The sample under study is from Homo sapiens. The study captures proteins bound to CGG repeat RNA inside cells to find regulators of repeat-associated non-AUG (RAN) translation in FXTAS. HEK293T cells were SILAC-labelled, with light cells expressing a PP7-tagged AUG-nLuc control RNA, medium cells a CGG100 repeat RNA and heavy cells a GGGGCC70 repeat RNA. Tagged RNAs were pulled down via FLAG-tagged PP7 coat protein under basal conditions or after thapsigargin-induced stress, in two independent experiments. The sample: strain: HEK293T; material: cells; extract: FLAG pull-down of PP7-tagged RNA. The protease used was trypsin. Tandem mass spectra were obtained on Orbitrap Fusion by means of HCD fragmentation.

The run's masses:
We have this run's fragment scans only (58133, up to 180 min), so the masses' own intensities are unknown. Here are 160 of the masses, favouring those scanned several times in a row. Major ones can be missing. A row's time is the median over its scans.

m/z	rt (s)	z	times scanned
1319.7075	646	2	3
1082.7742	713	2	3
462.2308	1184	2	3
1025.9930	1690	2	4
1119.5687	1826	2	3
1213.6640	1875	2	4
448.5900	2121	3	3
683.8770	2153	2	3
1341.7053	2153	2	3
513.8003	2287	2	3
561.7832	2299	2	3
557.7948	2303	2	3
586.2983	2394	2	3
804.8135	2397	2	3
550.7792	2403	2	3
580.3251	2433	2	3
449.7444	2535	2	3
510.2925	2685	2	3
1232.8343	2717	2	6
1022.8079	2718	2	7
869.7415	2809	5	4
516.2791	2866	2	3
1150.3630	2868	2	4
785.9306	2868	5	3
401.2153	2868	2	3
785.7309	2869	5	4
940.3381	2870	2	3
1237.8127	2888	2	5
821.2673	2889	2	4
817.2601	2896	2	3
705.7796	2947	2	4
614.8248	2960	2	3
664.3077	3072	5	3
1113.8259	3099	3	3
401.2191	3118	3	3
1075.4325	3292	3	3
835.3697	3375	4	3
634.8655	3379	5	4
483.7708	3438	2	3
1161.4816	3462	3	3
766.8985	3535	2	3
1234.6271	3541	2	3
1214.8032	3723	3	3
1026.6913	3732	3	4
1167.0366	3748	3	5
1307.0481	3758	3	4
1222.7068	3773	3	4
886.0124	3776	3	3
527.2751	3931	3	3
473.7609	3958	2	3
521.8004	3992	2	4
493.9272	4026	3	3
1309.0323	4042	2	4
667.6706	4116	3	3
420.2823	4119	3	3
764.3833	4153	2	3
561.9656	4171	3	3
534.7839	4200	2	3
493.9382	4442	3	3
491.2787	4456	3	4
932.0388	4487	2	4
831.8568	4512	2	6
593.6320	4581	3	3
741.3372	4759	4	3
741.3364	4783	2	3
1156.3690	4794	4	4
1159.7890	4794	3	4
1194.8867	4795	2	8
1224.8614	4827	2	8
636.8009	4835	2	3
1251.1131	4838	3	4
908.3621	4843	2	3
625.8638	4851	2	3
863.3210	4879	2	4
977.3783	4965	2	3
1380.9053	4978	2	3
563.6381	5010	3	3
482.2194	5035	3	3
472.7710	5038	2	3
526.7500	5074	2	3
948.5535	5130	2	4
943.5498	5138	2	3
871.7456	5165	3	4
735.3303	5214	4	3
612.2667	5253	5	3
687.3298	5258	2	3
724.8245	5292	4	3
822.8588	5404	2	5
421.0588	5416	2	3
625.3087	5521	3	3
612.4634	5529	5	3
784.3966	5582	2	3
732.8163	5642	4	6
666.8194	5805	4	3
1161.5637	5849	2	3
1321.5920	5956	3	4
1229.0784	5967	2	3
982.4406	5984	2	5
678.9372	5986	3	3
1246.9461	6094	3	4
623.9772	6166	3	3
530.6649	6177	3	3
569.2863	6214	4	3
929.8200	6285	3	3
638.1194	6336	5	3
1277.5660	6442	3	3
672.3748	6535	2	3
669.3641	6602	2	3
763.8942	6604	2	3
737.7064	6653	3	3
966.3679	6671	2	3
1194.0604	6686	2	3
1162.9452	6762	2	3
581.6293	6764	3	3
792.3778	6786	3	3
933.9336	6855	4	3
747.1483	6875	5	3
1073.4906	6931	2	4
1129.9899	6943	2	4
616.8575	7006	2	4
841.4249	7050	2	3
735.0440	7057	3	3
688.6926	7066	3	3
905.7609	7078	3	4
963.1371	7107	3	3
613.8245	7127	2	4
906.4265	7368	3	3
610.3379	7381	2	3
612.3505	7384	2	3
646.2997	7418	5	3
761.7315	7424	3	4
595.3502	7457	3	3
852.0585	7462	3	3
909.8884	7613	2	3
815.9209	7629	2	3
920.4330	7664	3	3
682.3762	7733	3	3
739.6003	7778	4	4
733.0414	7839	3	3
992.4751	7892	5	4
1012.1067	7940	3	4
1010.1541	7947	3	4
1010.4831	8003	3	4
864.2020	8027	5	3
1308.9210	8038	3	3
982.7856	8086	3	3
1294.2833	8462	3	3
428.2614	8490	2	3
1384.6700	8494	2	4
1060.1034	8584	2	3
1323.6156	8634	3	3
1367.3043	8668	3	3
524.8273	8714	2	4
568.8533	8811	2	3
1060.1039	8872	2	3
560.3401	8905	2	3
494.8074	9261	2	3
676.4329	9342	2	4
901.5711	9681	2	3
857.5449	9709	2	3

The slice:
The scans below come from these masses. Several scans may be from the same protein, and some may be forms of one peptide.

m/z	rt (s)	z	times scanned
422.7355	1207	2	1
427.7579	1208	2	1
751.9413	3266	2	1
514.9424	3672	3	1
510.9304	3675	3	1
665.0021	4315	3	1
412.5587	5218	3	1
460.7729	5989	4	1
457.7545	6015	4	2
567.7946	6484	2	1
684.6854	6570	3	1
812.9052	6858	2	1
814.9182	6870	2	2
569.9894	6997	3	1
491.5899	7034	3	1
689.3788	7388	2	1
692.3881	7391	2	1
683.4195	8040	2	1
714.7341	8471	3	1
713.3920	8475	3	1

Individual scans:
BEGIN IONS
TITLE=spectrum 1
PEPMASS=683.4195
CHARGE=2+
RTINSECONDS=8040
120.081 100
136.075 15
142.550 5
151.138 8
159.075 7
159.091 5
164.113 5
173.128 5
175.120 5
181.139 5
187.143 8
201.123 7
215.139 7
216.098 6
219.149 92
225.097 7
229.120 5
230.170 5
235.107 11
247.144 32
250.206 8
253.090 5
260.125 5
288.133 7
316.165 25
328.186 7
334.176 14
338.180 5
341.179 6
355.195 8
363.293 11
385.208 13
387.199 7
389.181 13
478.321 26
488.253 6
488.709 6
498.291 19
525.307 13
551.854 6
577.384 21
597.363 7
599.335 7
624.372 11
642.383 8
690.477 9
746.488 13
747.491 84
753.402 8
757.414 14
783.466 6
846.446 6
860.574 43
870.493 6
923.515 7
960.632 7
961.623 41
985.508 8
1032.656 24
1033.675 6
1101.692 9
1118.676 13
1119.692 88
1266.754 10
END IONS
Likeliest peptide: VFSATLGLVDIVK(+4.03)
Estimated confidence: very strong
Lower-ranked matches: -
Annotated peaks: immonium F at 120.081; a2 at 219.149; y11 at 1119.692; y7 at 747.491; y8 at 860.574; y9 at 961.623; b2 at 247.144; y4 at 478.321; b3-H2O at 316.165; y10 at 1032.656; y5 at 577.384; b3 at 334.176; GLVD internal at 385.208; y3 at 363.293; FS internal at 235.107; y12 at 1266.754; y6 at 690.477; y11-H2O at 1101.692; y2 at 250.206; TL-CO internal at 187.143; y1 at 151.138; TL internal at 215.139; b4-H2O at 387.199; LVD internal at 328.186; SA internal at 159.075; DI-CO internal at 201.123; b5-H2O at 488.253; DI internal at 229.120; SAT internal at 260.125

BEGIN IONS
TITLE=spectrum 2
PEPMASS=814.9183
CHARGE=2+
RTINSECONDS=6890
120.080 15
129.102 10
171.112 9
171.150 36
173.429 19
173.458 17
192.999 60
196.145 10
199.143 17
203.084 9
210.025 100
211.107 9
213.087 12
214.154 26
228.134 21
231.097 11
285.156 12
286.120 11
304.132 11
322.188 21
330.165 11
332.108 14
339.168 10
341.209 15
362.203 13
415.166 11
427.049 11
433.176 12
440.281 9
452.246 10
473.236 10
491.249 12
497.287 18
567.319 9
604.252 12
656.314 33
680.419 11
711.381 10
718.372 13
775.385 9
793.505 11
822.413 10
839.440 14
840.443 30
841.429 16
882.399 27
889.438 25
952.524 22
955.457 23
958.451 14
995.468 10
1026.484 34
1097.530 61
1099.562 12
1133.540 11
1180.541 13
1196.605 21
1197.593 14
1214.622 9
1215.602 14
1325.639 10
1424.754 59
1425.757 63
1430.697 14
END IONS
Likeliest peptide: VVSEDFLQDVSASTK(+4.03)
Estimated confidence: strong
Lower-ranked matches: -
Annotated peaks: a2 at 171.150; y9 at 952.524; y3-NH3 at 322.188; y11-H2O at 1196.605; y5 at 497.287; b2 at 199.143; immonium F at 120.080; y13 at 1430.697; y11-NH3 at 1197.593; y8 at 839.440; y12-H2O at 1325.639; y8-NH3 at 822.413; y7 at 711.381; y11 at 1214.622

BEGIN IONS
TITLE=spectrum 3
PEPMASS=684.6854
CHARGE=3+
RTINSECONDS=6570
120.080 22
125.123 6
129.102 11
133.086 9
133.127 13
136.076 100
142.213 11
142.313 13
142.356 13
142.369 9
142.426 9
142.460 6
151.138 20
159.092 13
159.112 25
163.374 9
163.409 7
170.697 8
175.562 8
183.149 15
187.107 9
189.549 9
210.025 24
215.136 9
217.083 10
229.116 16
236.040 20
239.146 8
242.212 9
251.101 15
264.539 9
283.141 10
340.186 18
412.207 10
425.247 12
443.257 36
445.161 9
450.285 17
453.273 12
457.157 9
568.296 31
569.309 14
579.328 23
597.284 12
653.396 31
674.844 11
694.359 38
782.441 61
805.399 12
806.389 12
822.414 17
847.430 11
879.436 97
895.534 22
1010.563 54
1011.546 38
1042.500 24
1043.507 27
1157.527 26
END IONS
Likeliest peptide: K(+4.03)FYPLEIDYGQDEEAVK(+4.03)
Estimated confidence: very strong
Lower-ranked matches: -
Annotated peaks: immonium Y at 136.076; y8 at 879.436; b6 at 782.441; b8 at 1010.563; y6 at 694.359; b3 at 443.257; PLEID internal at 568.296; b5 at 653.396; y9 isotope at 1043.507; y10 at 1157.527; y9 at 1042.500; y5 at 579.328; immonium F at 120.080; b7 at 895.534; y1 at 151.138; PLE internal at 340.186; y4 at 450.285; y7 at 822.414; ID internal at 229.116; y1-H2O at 133.127; y14++ at 805.399; PLEI internal at 453.273; b3-H2O at 425.247

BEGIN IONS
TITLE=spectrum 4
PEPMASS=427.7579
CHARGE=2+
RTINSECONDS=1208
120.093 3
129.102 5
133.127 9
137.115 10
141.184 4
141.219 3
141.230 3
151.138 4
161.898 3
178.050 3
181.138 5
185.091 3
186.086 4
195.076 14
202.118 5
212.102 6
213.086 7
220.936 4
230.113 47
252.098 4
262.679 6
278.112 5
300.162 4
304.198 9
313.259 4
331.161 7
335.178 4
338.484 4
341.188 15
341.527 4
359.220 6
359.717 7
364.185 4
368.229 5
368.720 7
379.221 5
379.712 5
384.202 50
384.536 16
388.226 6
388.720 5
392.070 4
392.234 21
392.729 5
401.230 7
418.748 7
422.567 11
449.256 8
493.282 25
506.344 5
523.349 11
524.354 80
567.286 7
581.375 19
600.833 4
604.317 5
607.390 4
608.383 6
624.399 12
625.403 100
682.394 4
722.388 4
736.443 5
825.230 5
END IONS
Likeliest peptide: TQTPNR(+6.02)K(+4.03)
Estimated confidence: strong
Lower-ranked matches: -
Annotated peaks: y5 at 625.403; y4 at 524.354; b2 at 230.113; y1-H2O at 133.127; y5-H2O++ at 304.198; b3 at 331.161; precursor-H2O++ at 418.748; b2-NH3 at 213.086; y6-NH3++ at 368.720; y4++ at 262.679; b2-H2O at 212.102; y6-H2O++ at 368.229; y4-H2O at 506.344; a2 at 202.118; y5-H2O at 607.390; y2 at 313.259; y1 at 151.138

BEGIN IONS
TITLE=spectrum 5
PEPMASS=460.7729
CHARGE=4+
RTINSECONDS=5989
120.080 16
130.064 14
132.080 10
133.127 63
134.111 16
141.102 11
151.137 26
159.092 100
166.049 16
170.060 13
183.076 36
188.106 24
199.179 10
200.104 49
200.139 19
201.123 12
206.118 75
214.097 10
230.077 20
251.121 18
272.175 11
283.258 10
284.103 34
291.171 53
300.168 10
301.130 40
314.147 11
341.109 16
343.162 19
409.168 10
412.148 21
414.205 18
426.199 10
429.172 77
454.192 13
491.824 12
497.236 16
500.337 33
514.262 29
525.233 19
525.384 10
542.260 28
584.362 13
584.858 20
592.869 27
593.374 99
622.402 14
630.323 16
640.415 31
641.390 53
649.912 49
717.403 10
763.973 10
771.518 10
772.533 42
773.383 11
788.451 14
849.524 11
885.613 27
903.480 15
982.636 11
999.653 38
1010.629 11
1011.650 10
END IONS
Likeliest peptide: AQNDLIWNIK(+4.03)DELK(+4.03)K(+4.03)
Estimated confidence: very strong
Lower-ranked matches: -
Annotated peaks: immonium W at 159.092; y9++ at 593.374; b4 at 429.172; y1-H2O at 133.127; y10-NH3++ at 641.390; b2 at 200.104; y10++ at 649.912; y6 at 772.533; WN internal at 301.130; y8 at 999.653; b2-NH3 at 183.076; y8++ at 500.337; y5 at 640.415; a5 at 514.262; b5 at 542.260; y7 at 885.613; y1 at 151.137; b4-NH3 at 412.148; y9-NH3++ at 584.858; ND internal at 230.077; b5-NH3 at 525.233; NDL internal at 343.162; y1-NH3 at 134.111; y5-H2O at 622.402; y9-H2O++ at 584.362; y8-NH3++ at 491.824; b3 at 314.147; y8-NH3 at 982.636; IW-CO internal at 272.175; y2 at 283.258; y12++ at 763.973; y4 at 525.384; IW internal at 300.168

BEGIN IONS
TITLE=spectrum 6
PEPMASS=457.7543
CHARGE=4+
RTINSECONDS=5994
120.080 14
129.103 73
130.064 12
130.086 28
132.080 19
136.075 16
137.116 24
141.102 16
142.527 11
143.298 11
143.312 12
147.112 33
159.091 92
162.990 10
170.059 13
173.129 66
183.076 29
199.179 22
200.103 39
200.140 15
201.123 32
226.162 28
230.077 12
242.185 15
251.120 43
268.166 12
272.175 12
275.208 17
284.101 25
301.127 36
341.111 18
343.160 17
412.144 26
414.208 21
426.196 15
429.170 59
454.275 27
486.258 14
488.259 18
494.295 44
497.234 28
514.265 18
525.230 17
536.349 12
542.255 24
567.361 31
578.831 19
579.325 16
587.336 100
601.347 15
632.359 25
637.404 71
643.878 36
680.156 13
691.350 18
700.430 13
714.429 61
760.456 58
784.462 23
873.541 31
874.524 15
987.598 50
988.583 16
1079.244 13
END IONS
Compared with scan 5, this peptide measures about 12.07 Da lighter. Recurring here: that scan's b2, b4 and b5. Moved by the same mass, divided by the ion's charge: that scan's y6 to 760.456, y7 to 873.541, y8++ to 494.295, y9++ to 587.336, y10++ to 643.878.
Likeliest peptide: AQNDLIWNIKDELKK
Estimated confidence: very strong
Lower-ranked matches: -
Annotated peaks: y9++ at 587.336; immonium W at 159.091; y1-H2O at 129.103; b4 at 429.170; y6 at 760.456; y8++ at 494.295; b2 at 200.103; y10++ at 643.878; WN internal at 301.127; y1 at 147.112; y7 at 873.541; b2-NH3 at 183.076; y1-NH3 at 130.086; b4-NH3 at 412.144; y5 at 632.359; b5 at 542.255; a5 at 514.265; y2 at 275.208; NDL internal at 343.160; b5-NH3 at 525.230; IK internal at 242.185; IKDE internal at 486.258; ND internal at 230.077

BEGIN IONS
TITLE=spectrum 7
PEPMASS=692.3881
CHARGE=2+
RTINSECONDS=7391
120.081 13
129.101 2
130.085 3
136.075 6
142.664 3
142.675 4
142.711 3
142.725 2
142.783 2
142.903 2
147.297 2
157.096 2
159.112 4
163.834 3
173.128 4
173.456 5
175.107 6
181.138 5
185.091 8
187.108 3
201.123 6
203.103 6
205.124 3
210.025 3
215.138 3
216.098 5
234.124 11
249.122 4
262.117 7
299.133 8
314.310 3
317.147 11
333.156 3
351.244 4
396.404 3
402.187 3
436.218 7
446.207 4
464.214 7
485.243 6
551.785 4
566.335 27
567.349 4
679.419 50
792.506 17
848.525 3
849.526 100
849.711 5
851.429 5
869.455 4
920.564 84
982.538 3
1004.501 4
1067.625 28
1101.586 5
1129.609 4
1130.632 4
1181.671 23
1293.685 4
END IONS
Likeliest peptide: TTNFAGILSQGLR(+6.02)
Estimated confidence: very strong
Lower-ranked matches: -
Annotated peaks: y8 at 849.526; y9 at 920.564; y6 at 679.419; y10 at 1067.625; y5 at 566.335; y11 at 1181.671; y7 at 792.506; immonium F at 120.081; NF-CO internal at 234.124; b3 at 317.147; b3-H2O at 299.133; b2-H2O at 185.091; b4 at 464.214; NF internal at 262.117; a4 at 436.218; LS internal at 201.123; a2 at 175.107; b2 at 203.103; y1 at 181.138; TN internal at 216.098; LS-CO internal at 173.128; y3 at 351.244; b4-H2O at 446.207; NFA internal at 333.156

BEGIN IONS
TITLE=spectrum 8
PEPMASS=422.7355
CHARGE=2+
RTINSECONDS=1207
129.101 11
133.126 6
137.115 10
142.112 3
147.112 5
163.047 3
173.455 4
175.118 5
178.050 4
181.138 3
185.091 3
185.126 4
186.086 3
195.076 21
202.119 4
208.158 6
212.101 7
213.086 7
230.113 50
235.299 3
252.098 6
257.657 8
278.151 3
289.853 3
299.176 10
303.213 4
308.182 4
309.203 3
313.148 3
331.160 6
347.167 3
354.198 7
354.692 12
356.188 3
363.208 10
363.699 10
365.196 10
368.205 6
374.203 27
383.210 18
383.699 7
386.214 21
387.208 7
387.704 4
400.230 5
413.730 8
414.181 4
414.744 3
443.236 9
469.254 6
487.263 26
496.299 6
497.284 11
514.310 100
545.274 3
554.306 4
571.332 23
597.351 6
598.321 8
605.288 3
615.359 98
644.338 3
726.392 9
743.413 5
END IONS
Compared with scan 4, this peptide measures about 10.04 Da lighter. Recurring here: scan 4's b2 and b3. Moved by the same mass, divided by the ion's charge: that scan's y2 to 303.213, y4 to 514.310, y4++ to 257.657, y5 to 615.359.
Likeliest peptide: TQTPNRK
Estimated confidence: very strong
Lower-ranked matches: -
Annotated peaks: y4 at 514.310; y5 at 615.359; b2 at 230.113; y1-H2O at 129.101; y4-NH3 at 497.284; y6-H2O++ at 363.208; y5-H2O++ at 299.176; y6-NH3++ at 363.699; y6-NH3 at 726.392; precursor-H2O++ at 413.730; y4++ at 257.657; b2-NH3 at 213.086; b2-H2O at 212.101; b3 at 331.160; TPNR internal at 469.254; y4-H2O at 496.299; y5-H2O at 597.351; PNR internal at 368.205; y6 at 743.413; y3-NH3 at 400.230; y1 at 147.112; a2 at 202.119; y2 at 303.213; y5++ at 308.182; b3-H2O at 313.148

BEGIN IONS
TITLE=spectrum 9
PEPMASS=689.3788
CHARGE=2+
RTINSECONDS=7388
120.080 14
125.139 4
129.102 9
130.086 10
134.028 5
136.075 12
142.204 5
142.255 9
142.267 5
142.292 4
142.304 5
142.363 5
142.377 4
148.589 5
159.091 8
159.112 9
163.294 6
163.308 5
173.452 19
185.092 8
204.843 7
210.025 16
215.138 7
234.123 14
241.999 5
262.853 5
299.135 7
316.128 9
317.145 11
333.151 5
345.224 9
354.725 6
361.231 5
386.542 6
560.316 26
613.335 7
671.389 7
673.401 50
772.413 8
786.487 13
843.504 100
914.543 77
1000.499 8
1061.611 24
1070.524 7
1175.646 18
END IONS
Relative to scan 7, the neutral mass is about 6.02 Da lighter. The peaks in common include scan 7's b3. Moved by the same mass: scan 7's y3 to 345.224, y5 to 560.316, y6 to 673.401, y7 to 786.487, y8 to 843.504.
Likeliest peptide: TTNFAGILSQGLR
Estimated confidence: very strong
Lower-ranked matches: -
Annotated peaks: y8 at 843.504; y9 at 914.543; y6 at 673.401; y5 at 560.316; y10 at 1061.611; y11 at 1175.646; immonium F at 120.080; y7 at 786.487; b3 at 317.145; y3 at 345.224; b2-H2O at 185.092; b3-H2O at 299.135

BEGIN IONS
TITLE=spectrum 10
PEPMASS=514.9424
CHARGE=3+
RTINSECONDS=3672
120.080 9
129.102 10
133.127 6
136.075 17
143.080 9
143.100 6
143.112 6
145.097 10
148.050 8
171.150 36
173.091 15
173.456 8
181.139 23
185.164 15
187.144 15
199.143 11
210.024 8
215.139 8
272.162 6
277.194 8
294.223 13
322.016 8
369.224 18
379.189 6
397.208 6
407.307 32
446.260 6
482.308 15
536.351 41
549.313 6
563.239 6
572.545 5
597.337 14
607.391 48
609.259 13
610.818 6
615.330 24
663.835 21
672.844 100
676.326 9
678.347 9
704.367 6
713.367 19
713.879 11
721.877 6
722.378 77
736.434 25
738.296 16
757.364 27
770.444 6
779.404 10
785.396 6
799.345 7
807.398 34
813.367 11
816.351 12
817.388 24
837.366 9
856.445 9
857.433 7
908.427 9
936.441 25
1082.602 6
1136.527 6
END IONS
Likeliest peptide: VVDR(+6.02)DSEEAEIIR(+6.02)
Estimated confidence: very strong
Lower-ranked matches: -
Annotated peaks: y11++ at 672.844; y12++ at 722.378; y5 at 607.391; y4 at 536.351; a2 at 171.150; b7 at 807.398; y3 at 407.307; y6 at 736.434; b8 at 936.441; y10++ at 615.330; y1 at 181.139; y11-H2O++ at 663.835; y12-H2O++ at 713.367; y2 at 294.223; b2 at 199.143; a7 at 779.404; b6 at 678.347; y2-NH3 at 277.194; b10 at 1136.527

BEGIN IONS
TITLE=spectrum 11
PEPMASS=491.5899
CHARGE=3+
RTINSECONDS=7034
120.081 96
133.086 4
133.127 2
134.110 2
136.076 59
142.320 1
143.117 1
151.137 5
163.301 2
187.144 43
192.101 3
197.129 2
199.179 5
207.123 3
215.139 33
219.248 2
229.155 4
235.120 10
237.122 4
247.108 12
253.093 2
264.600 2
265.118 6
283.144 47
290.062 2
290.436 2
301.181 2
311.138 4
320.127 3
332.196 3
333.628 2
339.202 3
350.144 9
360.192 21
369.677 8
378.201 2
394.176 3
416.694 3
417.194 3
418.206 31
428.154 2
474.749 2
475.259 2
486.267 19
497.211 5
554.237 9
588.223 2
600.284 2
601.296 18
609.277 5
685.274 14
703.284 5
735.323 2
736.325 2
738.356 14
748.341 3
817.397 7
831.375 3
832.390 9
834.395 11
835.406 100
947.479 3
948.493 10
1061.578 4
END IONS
Likeliest peptide: FYTLIPHDFGMK(+4.03)
Estimated confidence: very strong
Lower-ranked matches: -
Annotated peaks: y7 at 835.406; immonium F at 120.081; immonium Y at 136.076; a2 at 283.144; TL-CO internal at 187.144; TL internal at 215.139; y7++ at 418.206; YTL-H2O internal at 360.192; y4 at 486.267; y5 at 601.296; PHDFGM internal at 685.274; y6 at 738.356; YT-H2O internal at 247.108; y8 at 948.493; PH internal at 235.120; PHD internal at 350.144; PHDFG internal at 554.237; y6++ at 369.677; y7-H2O at 817.397; YT internal at 265.118; y1 at 151.137; PHDF internal at 497.211; YT-CO internal at 237.122; b2 at 311.138; y9 at 1061.578; b3-H2O at 394.176; DFG internal at 320.127; y3 at 339.202; PH-CO internal at 207.123; HD internal at 253.093; y8++ at 474.749; y1-NH3 at 134.110; YTL internal at 378.201; y1-H2O at 133.127; TL-H2O internal at 197.129

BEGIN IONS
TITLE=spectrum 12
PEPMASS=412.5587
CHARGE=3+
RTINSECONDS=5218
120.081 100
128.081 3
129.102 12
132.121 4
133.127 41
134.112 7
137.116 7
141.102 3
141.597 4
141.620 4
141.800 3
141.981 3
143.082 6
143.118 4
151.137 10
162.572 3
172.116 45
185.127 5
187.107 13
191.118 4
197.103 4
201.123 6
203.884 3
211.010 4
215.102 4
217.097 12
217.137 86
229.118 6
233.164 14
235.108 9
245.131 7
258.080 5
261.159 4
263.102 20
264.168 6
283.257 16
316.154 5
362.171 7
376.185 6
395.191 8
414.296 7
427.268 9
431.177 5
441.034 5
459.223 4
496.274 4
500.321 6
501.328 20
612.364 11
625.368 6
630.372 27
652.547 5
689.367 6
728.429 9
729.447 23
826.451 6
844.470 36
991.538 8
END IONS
Likeliest peptide: MIFDVESMK(+4.03)K(+4.03)
Estimated confidence: very strong
Lower-ranked matches: -
Annotated peaks: immonium F at 120.081; a2 at 217.137; y1-H2O at 133.127; y7 at 844.470; y5 at 630.372; y6 at 729.447; y4 at 501.328; FD internal at 263.102; y2 at 283.257; IF-CO internal at 233.164; DV-CO internal at 187.107; y5-H2O at 612.364; y1 at 151.137; FD-CO internal at 235.108; y8 at 991.538; FDV internal at 362.171; y1-NH3 at 134.112; b2 at 245.131; y3 at 414.296; y7-H2O at 826.451; VE internal at 229.118; MK(+4.03) internal at 264.168; VE-CO internal at 201.123; IFD internal at 376.185; DVES internal at 431.177; DV internal at 215.102; y8++ at 496.274; IF internal at 261.159

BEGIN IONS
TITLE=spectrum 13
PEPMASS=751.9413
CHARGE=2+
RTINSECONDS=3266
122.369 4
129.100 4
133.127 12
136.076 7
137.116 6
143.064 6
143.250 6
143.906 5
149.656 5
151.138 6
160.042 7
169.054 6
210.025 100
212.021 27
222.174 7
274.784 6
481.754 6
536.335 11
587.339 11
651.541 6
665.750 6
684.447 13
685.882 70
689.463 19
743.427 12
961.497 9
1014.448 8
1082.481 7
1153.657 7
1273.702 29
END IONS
Likeliest peptide: K(+4.03)PPLLNNADSVQAK(+4.03)
Estimated confidence: strong
Lower-ranked matches: -
Annotated peaks: y13++ at 685.882; y12 at 1273.702; precursor-NH3++ at 743.427; y1-H2O at 133.127; y5 at 536.335; b11 at 1153.657; y2 at 222.174; y1 at 151.138

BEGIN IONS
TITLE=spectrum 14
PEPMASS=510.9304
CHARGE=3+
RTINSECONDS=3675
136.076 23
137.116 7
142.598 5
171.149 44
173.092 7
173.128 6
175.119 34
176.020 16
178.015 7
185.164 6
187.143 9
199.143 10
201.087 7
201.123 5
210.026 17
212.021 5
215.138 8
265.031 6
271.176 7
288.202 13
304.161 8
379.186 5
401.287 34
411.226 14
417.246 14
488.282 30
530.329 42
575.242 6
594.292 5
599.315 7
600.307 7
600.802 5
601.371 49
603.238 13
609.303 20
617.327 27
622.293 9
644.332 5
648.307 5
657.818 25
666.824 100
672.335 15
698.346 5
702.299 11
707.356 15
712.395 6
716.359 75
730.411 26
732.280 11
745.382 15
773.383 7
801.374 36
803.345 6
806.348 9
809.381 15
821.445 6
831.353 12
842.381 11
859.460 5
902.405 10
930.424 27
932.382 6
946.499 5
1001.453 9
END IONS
Relative to scan 10, the neutral mass is about 12.04 Da lighter. The peaks in common include that scan's b2. Shifted by that mass, divided by the ion's charge: scan 10's y10++ to 609.303, y11++ to 666.824, y12++ to 716.359.
Likeliest peptide: VVDRDSEEAEIIR
Estimated confidence: very strong
Lower-ranked matches: -
Annotated peaks: y11++ at 666.824; y12++ at 716.359; y5 at 601.371; a2 at 171.149; y4 at 530.329; b7 at 801.374; y1 at 175.119; y3 at 401.287; b8 at 930.424; y6 at 730.411; y11-H2O++ at 657.818; y10++ at 609.303; b6 at 672.335; y12-H2O++ at 707.356; y2 at 288.202; b2 at 199.143; b9 at 1001.453; b11++ at 622.293; y2-NH3 at 271.176; y10-H2O++ at 600.307; EA-CO internal at 173.092; a7 at 773.383; EA internal at 201.087; y6-H2O at 712.395; y8 at 946.499; y10-NH3++ at 600.802; a6 at 644.332; y7 at 859.460

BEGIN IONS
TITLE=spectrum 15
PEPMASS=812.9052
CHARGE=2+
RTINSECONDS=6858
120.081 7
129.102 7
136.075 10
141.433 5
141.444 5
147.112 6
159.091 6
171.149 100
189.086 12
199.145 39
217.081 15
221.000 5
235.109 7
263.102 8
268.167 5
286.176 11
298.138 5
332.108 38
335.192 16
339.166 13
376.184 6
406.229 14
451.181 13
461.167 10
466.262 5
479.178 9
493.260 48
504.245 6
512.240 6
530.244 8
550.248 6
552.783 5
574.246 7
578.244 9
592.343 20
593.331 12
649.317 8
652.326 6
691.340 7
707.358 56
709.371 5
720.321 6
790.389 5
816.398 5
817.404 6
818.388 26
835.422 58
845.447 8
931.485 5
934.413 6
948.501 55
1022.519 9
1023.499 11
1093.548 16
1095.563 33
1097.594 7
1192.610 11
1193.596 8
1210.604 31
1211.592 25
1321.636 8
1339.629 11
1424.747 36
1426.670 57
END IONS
Relative to scan 2, this peptide measures about 4.03 Da lighter. Shared peaks include that scan's b2. Shifted by that mass: that scan's y5 to 493.260, y7 to 707.358, y8 to 835.422, y9 to 948.501, y11 to 1210.604.
Likeliest peptide: VVSEDFLQDVSASTK
Estimated confidence: very strong
Lower-ranked matches: -
Annotated peaks: a2 at 171.149; y8 at 835.422; y13 at 1426.670; y7 at 707.358; y9 at 948.501; y5 at 493.260; b2 at 199.145; SED internal at 332.108; y10 at 1095.563; y11 at 1210.604; y8-NH3 at 818.388; y3 at 335.192; SE internal at 217.081; y4 at 406.229; ST internal at 189.086; b3 at 286.176; y12 at 1339.629; SEDF internal at 479.178; y12-H2O at 1321.636; DF internal at 263.102; b5 at 530.244; y1-H2O at 129.102; DF-CO internal at 235.109; immonium F at 120.081; DFL internal at 376.184; y1 at 147.112; b5-H2O at 512.240; y8-H2O at 817.404; DFLQ internal at 504.245; b7 at 790.389; b3-H2O at 268.167; y9-NH3 at 931.485

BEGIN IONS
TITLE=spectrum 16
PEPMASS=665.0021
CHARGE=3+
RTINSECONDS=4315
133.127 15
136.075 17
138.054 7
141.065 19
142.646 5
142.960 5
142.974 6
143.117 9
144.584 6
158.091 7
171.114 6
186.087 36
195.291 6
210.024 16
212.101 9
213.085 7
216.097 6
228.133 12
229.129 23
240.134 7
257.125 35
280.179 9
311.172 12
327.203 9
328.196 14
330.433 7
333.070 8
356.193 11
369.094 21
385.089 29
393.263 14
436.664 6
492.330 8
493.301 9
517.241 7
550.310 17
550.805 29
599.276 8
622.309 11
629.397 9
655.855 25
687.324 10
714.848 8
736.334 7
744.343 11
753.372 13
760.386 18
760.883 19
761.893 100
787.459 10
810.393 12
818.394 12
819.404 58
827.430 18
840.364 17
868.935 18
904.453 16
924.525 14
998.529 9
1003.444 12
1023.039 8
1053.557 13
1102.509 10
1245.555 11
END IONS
Likeliest peptide: GGAAVDPDSGLEHSAHVLEK(+4.03)
Estimated confidence: very strong
Lower-ranked matches: -
Annotated peaks: y14++ at 761.893; y15++ at 819.404; b3 at 186.087; b4 at 257.125; y12++ at 655.855; a4 at 229.129; y16++ at 868.935; y17++ at 904.453; y1-H2O at 133.127; y8 at 924.525; y3 at 393.263; a5 at 328.196; y9 at 1053.557; y14-NH3++ at 753.372; y15-H2O++ at 810.393; b5 at 356.193; y7 at 787.459; y2 at 280.179; y5 at 629.397; AV-CO internal at 143.117; y4 at 492.330; DP internal at 213.085; a3 at 158.091; AV internal at 171.114

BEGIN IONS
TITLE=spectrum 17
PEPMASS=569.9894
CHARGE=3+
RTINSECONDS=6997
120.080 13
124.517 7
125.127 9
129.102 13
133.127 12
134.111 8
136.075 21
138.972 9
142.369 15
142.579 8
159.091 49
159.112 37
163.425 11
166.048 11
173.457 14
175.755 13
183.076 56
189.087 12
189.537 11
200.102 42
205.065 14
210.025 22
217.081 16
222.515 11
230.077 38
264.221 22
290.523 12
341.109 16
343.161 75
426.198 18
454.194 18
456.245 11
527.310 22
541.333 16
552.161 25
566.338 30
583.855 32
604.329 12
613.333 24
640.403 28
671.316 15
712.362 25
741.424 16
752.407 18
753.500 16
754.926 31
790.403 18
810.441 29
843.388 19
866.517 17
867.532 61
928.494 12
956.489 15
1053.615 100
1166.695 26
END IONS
Relative to scan 5, the neutral mass is about 132.12 Da lighter. The peaks in common include scan 5's b2. Shifted by that mass, divided by the ion's charge: scan 5's y6 to 640.403 (y5 here), y7 to 753.500 (y6 here), y8 to 867.532 (y7 here), y9++ to 527.310 (y8++ here), y10++ to 583.855 (y9++ here).
Likeliest peptide: AQNDLIWNIK(+4.03)DELK(+4.03)
Estimated confidence: very strong
Lower-ranked matches: -
Annotated peaks: y8 at 1053.615; NDL internal at 343.161; y7 at 867.532; b2-NH3 at 183.076; immonium W at 159.091; b2 at 200.102; ND internal at 230.077; y9++ at 583.855; y12++ at 754.926; y13-NH3++ at 810.441; y5 at 640.403; y9 at 1166.695; y2 at 264.221; y8++ at 527.310; y6 at 753.500; y1-H2O at 133.127; NDLI internal at 456.245; y1-NH3 at 134.111

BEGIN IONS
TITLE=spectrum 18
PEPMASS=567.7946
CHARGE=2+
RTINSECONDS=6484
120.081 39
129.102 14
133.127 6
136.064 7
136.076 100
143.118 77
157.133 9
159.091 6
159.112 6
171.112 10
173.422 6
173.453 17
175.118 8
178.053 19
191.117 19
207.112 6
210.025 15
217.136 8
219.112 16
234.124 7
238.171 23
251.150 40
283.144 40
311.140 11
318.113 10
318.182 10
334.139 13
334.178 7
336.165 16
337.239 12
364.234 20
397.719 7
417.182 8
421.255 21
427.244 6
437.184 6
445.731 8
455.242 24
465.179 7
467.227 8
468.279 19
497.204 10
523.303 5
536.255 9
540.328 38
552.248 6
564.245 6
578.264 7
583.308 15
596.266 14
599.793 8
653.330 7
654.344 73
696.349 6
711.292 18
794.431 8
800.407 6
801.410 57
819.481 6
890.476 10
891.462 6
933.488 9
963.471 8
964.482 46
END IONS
Likeliest peptide: GIYFADMVSK(+4.03)
Estimated confidence: very strong
Lower-ranked matches: -
Annotated peaks: immonium Y at 136.076; a2 at 143.118; y6 at 654.344; y7 at 801.410; y8 at 964.482; YF-CO internal at 283.144; immonium F at 120.081; y2 at 238.171; FA-CO internal at 191.117; y4 at 468.279; FA internal at 219.112; y5 at 583.308; FAD internal at 334.139; y3 at 337.239; YF internal at 311.140; ADM internal at 318.113; b2 at 171.112; YFAD internal at 497.204; ADMV internal at 417.182; b3 at 334.178; FADM internal at 465.179; y1-H2O at 133.127

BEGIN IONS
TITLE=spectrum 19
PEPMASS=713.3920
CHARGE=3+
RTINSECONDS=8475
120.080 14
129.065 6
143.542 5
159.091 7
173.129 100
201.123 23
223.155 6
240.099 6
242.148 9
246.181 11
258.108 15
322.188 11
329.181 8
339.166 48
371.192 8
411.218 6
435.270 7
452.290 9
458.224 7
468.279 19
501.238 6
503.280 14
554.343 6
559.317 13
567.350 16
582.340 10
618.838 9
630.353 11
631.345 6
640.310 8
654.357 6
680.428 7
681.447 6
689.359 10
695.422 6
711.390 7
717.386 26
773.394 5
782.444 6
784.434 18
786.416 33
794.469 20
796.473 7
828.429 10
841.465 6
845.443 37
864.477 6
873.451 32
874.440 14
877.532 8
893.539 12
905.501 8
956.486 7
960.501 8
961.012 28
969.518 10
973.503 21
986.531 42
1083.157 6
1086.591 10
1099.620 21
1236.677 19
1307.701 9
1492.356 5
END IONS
Likeliest peptide: SLQELFLAHILSPWGAEVK
Estimated confidence: very strong
Lower-ranked matches: -
Annotated peaks: a2 at 173.129; y9 at 986.531; y7 at 786.416; y8 at 873.451; y17-NH3++ at 961.012; b2 at 201.123; y10 at 1099.620; y11 at 1236.677; y14++ at 784.434; QE internal at 258.108; y5 at 503.280; immonium F at 120.080; y2 at 246.181; LAH internal at 322.188; y6 at 689.359; y17++ at 969.518; LQ internal at 242.148; y11++ at 618.838; y12 at 1307.701; y16++ at 905.501; LQE internal at 371.192; b3 at 329.181; PWGAEV internal at 640.310; LAHI internal at 435.270; b4 at 458.224; immonium W at 159.091; QE-H2O internal at 240.099; y12++ at 654.357; GA internal at 129.065

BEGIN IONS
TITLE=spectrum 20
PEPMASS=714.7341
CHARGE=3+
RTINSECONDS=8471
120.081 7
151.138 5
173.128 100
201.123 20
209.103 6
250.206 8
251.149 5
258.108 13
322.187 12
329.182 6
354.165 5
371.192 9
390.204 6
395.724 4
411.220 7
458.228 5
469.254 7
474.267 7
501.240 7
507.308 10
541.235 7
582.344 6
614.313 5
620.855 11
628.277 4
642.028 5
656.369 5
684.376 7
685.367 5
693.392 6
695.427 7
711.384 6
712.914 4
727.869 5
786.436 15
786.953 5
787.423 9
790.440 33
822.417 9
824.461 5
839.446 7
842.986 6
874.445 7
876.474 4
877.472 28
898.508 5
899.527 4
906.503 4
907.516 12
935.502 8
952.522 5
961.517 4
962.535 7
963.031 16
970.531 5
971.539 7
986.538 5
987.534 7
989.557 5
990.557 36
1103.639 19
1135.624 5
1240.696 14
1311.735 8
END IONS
Compared with scan 19, the neutral mass is about 4.03 Da heavier. Shared peaks include scan 19's b2, b3 and b4. Moved by the same mass: scan 19's y2 to 250.206, y5 to 507.308, y6 to 693.392, y7 to 790.440, y8 to 877.472.
Likeliest peptide: SLQELFLAHILSPWGAEVK(+4.03)
Estimated confidence: very strong
Lower-ranked matches: -
Annotated peaks: a2 at 173.128; y9 at 990.557; y7 at 790.440; y8 at 877.472; b2 at 201.123; y10 at 1103.639; y17-NH3++ at 963.031; y11 at 1240.696; QE internal at 258.108; y16++ at 907.516; LAH internal at 322.187; y11++ at 620.855; y5 at 507.308; LQE internal at 371.192; y2 at 250.206; y12 at 1311.735; b18-H2O++ at 987.534; FLAH internal at 469.254; immonium F at 120.081; y17-H2O++ at 962.535; y17++ at 971.539; y15++ at 842.986; b3 at 329.182; y6 at 693.392; ELF internal at 390.204; AH internal at 209.103; b10-NH3 at 1135.624; HI internal at 251.149; b4 at 458.228; y16-H2O++ at 898.508; y12++ at 656.369; y1 at 151.138; y7++ at 395.724; y13++ at 712.914

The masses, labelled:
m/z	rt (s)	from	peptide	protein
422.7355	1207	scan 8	TQTPNRK	PARP1
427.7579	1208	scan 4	TQTPNR(+6.02)K(+4.03)	PARP1
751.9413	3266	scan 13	K(+4.03)PPLLNNADSVQAK(+4.03)	PARP1
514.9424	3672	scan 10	VVDR(+6.02)DSEEAEIIR(+6.02)	PARP1
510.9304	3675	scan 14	VVDRDSEEAEIIR	PARP1
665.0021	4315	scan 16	GGAAVDPDSGLEHSAHVLEK(+4.03)	PARP1
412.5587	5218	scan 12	MIFDVESMK(+4.03)K(+4.03)	PARP1
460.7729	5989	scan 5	AQNDLIWNIK(+4.03)DELK(+4.03)K(+4.03)	PARP1
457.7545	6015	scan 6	AQNDLIWNIKDELKK	PARP1
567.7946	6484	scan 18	GIYFADMVSK(+4.03)	PARP1
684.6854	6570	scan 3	K(+4.03)FYPLEIDYGQDEEAVK(+4.03)	PARP1
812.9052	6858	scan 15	VVSEDFLQDVSASTK	PARP1
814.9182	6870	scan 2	VVSEDFLQDVSASTK(+4.03)	PARP1
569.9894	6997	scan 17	AQNDLIWNIK(+4.03)DELK(+4.03)	PARP1
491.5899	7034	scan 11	FYTLIPHDFGMK(+4.03)	PARP1
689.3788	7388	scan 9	TTNFAGILSQGLR	PARP1
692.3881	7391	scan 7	TTNFAGILSQGLR(+6.02)	PARP1
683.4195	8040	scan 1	VFSATLGLVDIVK(+4.03)	PARP1
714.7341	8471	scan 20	SLQELFLAHILSPWGAEVK(+4.03)	PARP1
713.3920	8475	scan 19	SLQELFLAHILSPWGAEVK	PARP1

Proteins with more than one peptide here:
- Scans 1, 2, 3, 4, 5, 6, 7, 8, 9, 10, 11, 12, 13, 14, 15, 16, 17, 18, 19 and 20: 14 peptides of Poly [ADP-ribose] polymerase 1 (PARP1, P09874). These scans cover residues 240-254, 325-331, 453-486, 529-548, 552-564, 637-653, 675-684, 736-761, 803-815, 866-878 and 894-903 of its 1014 residues.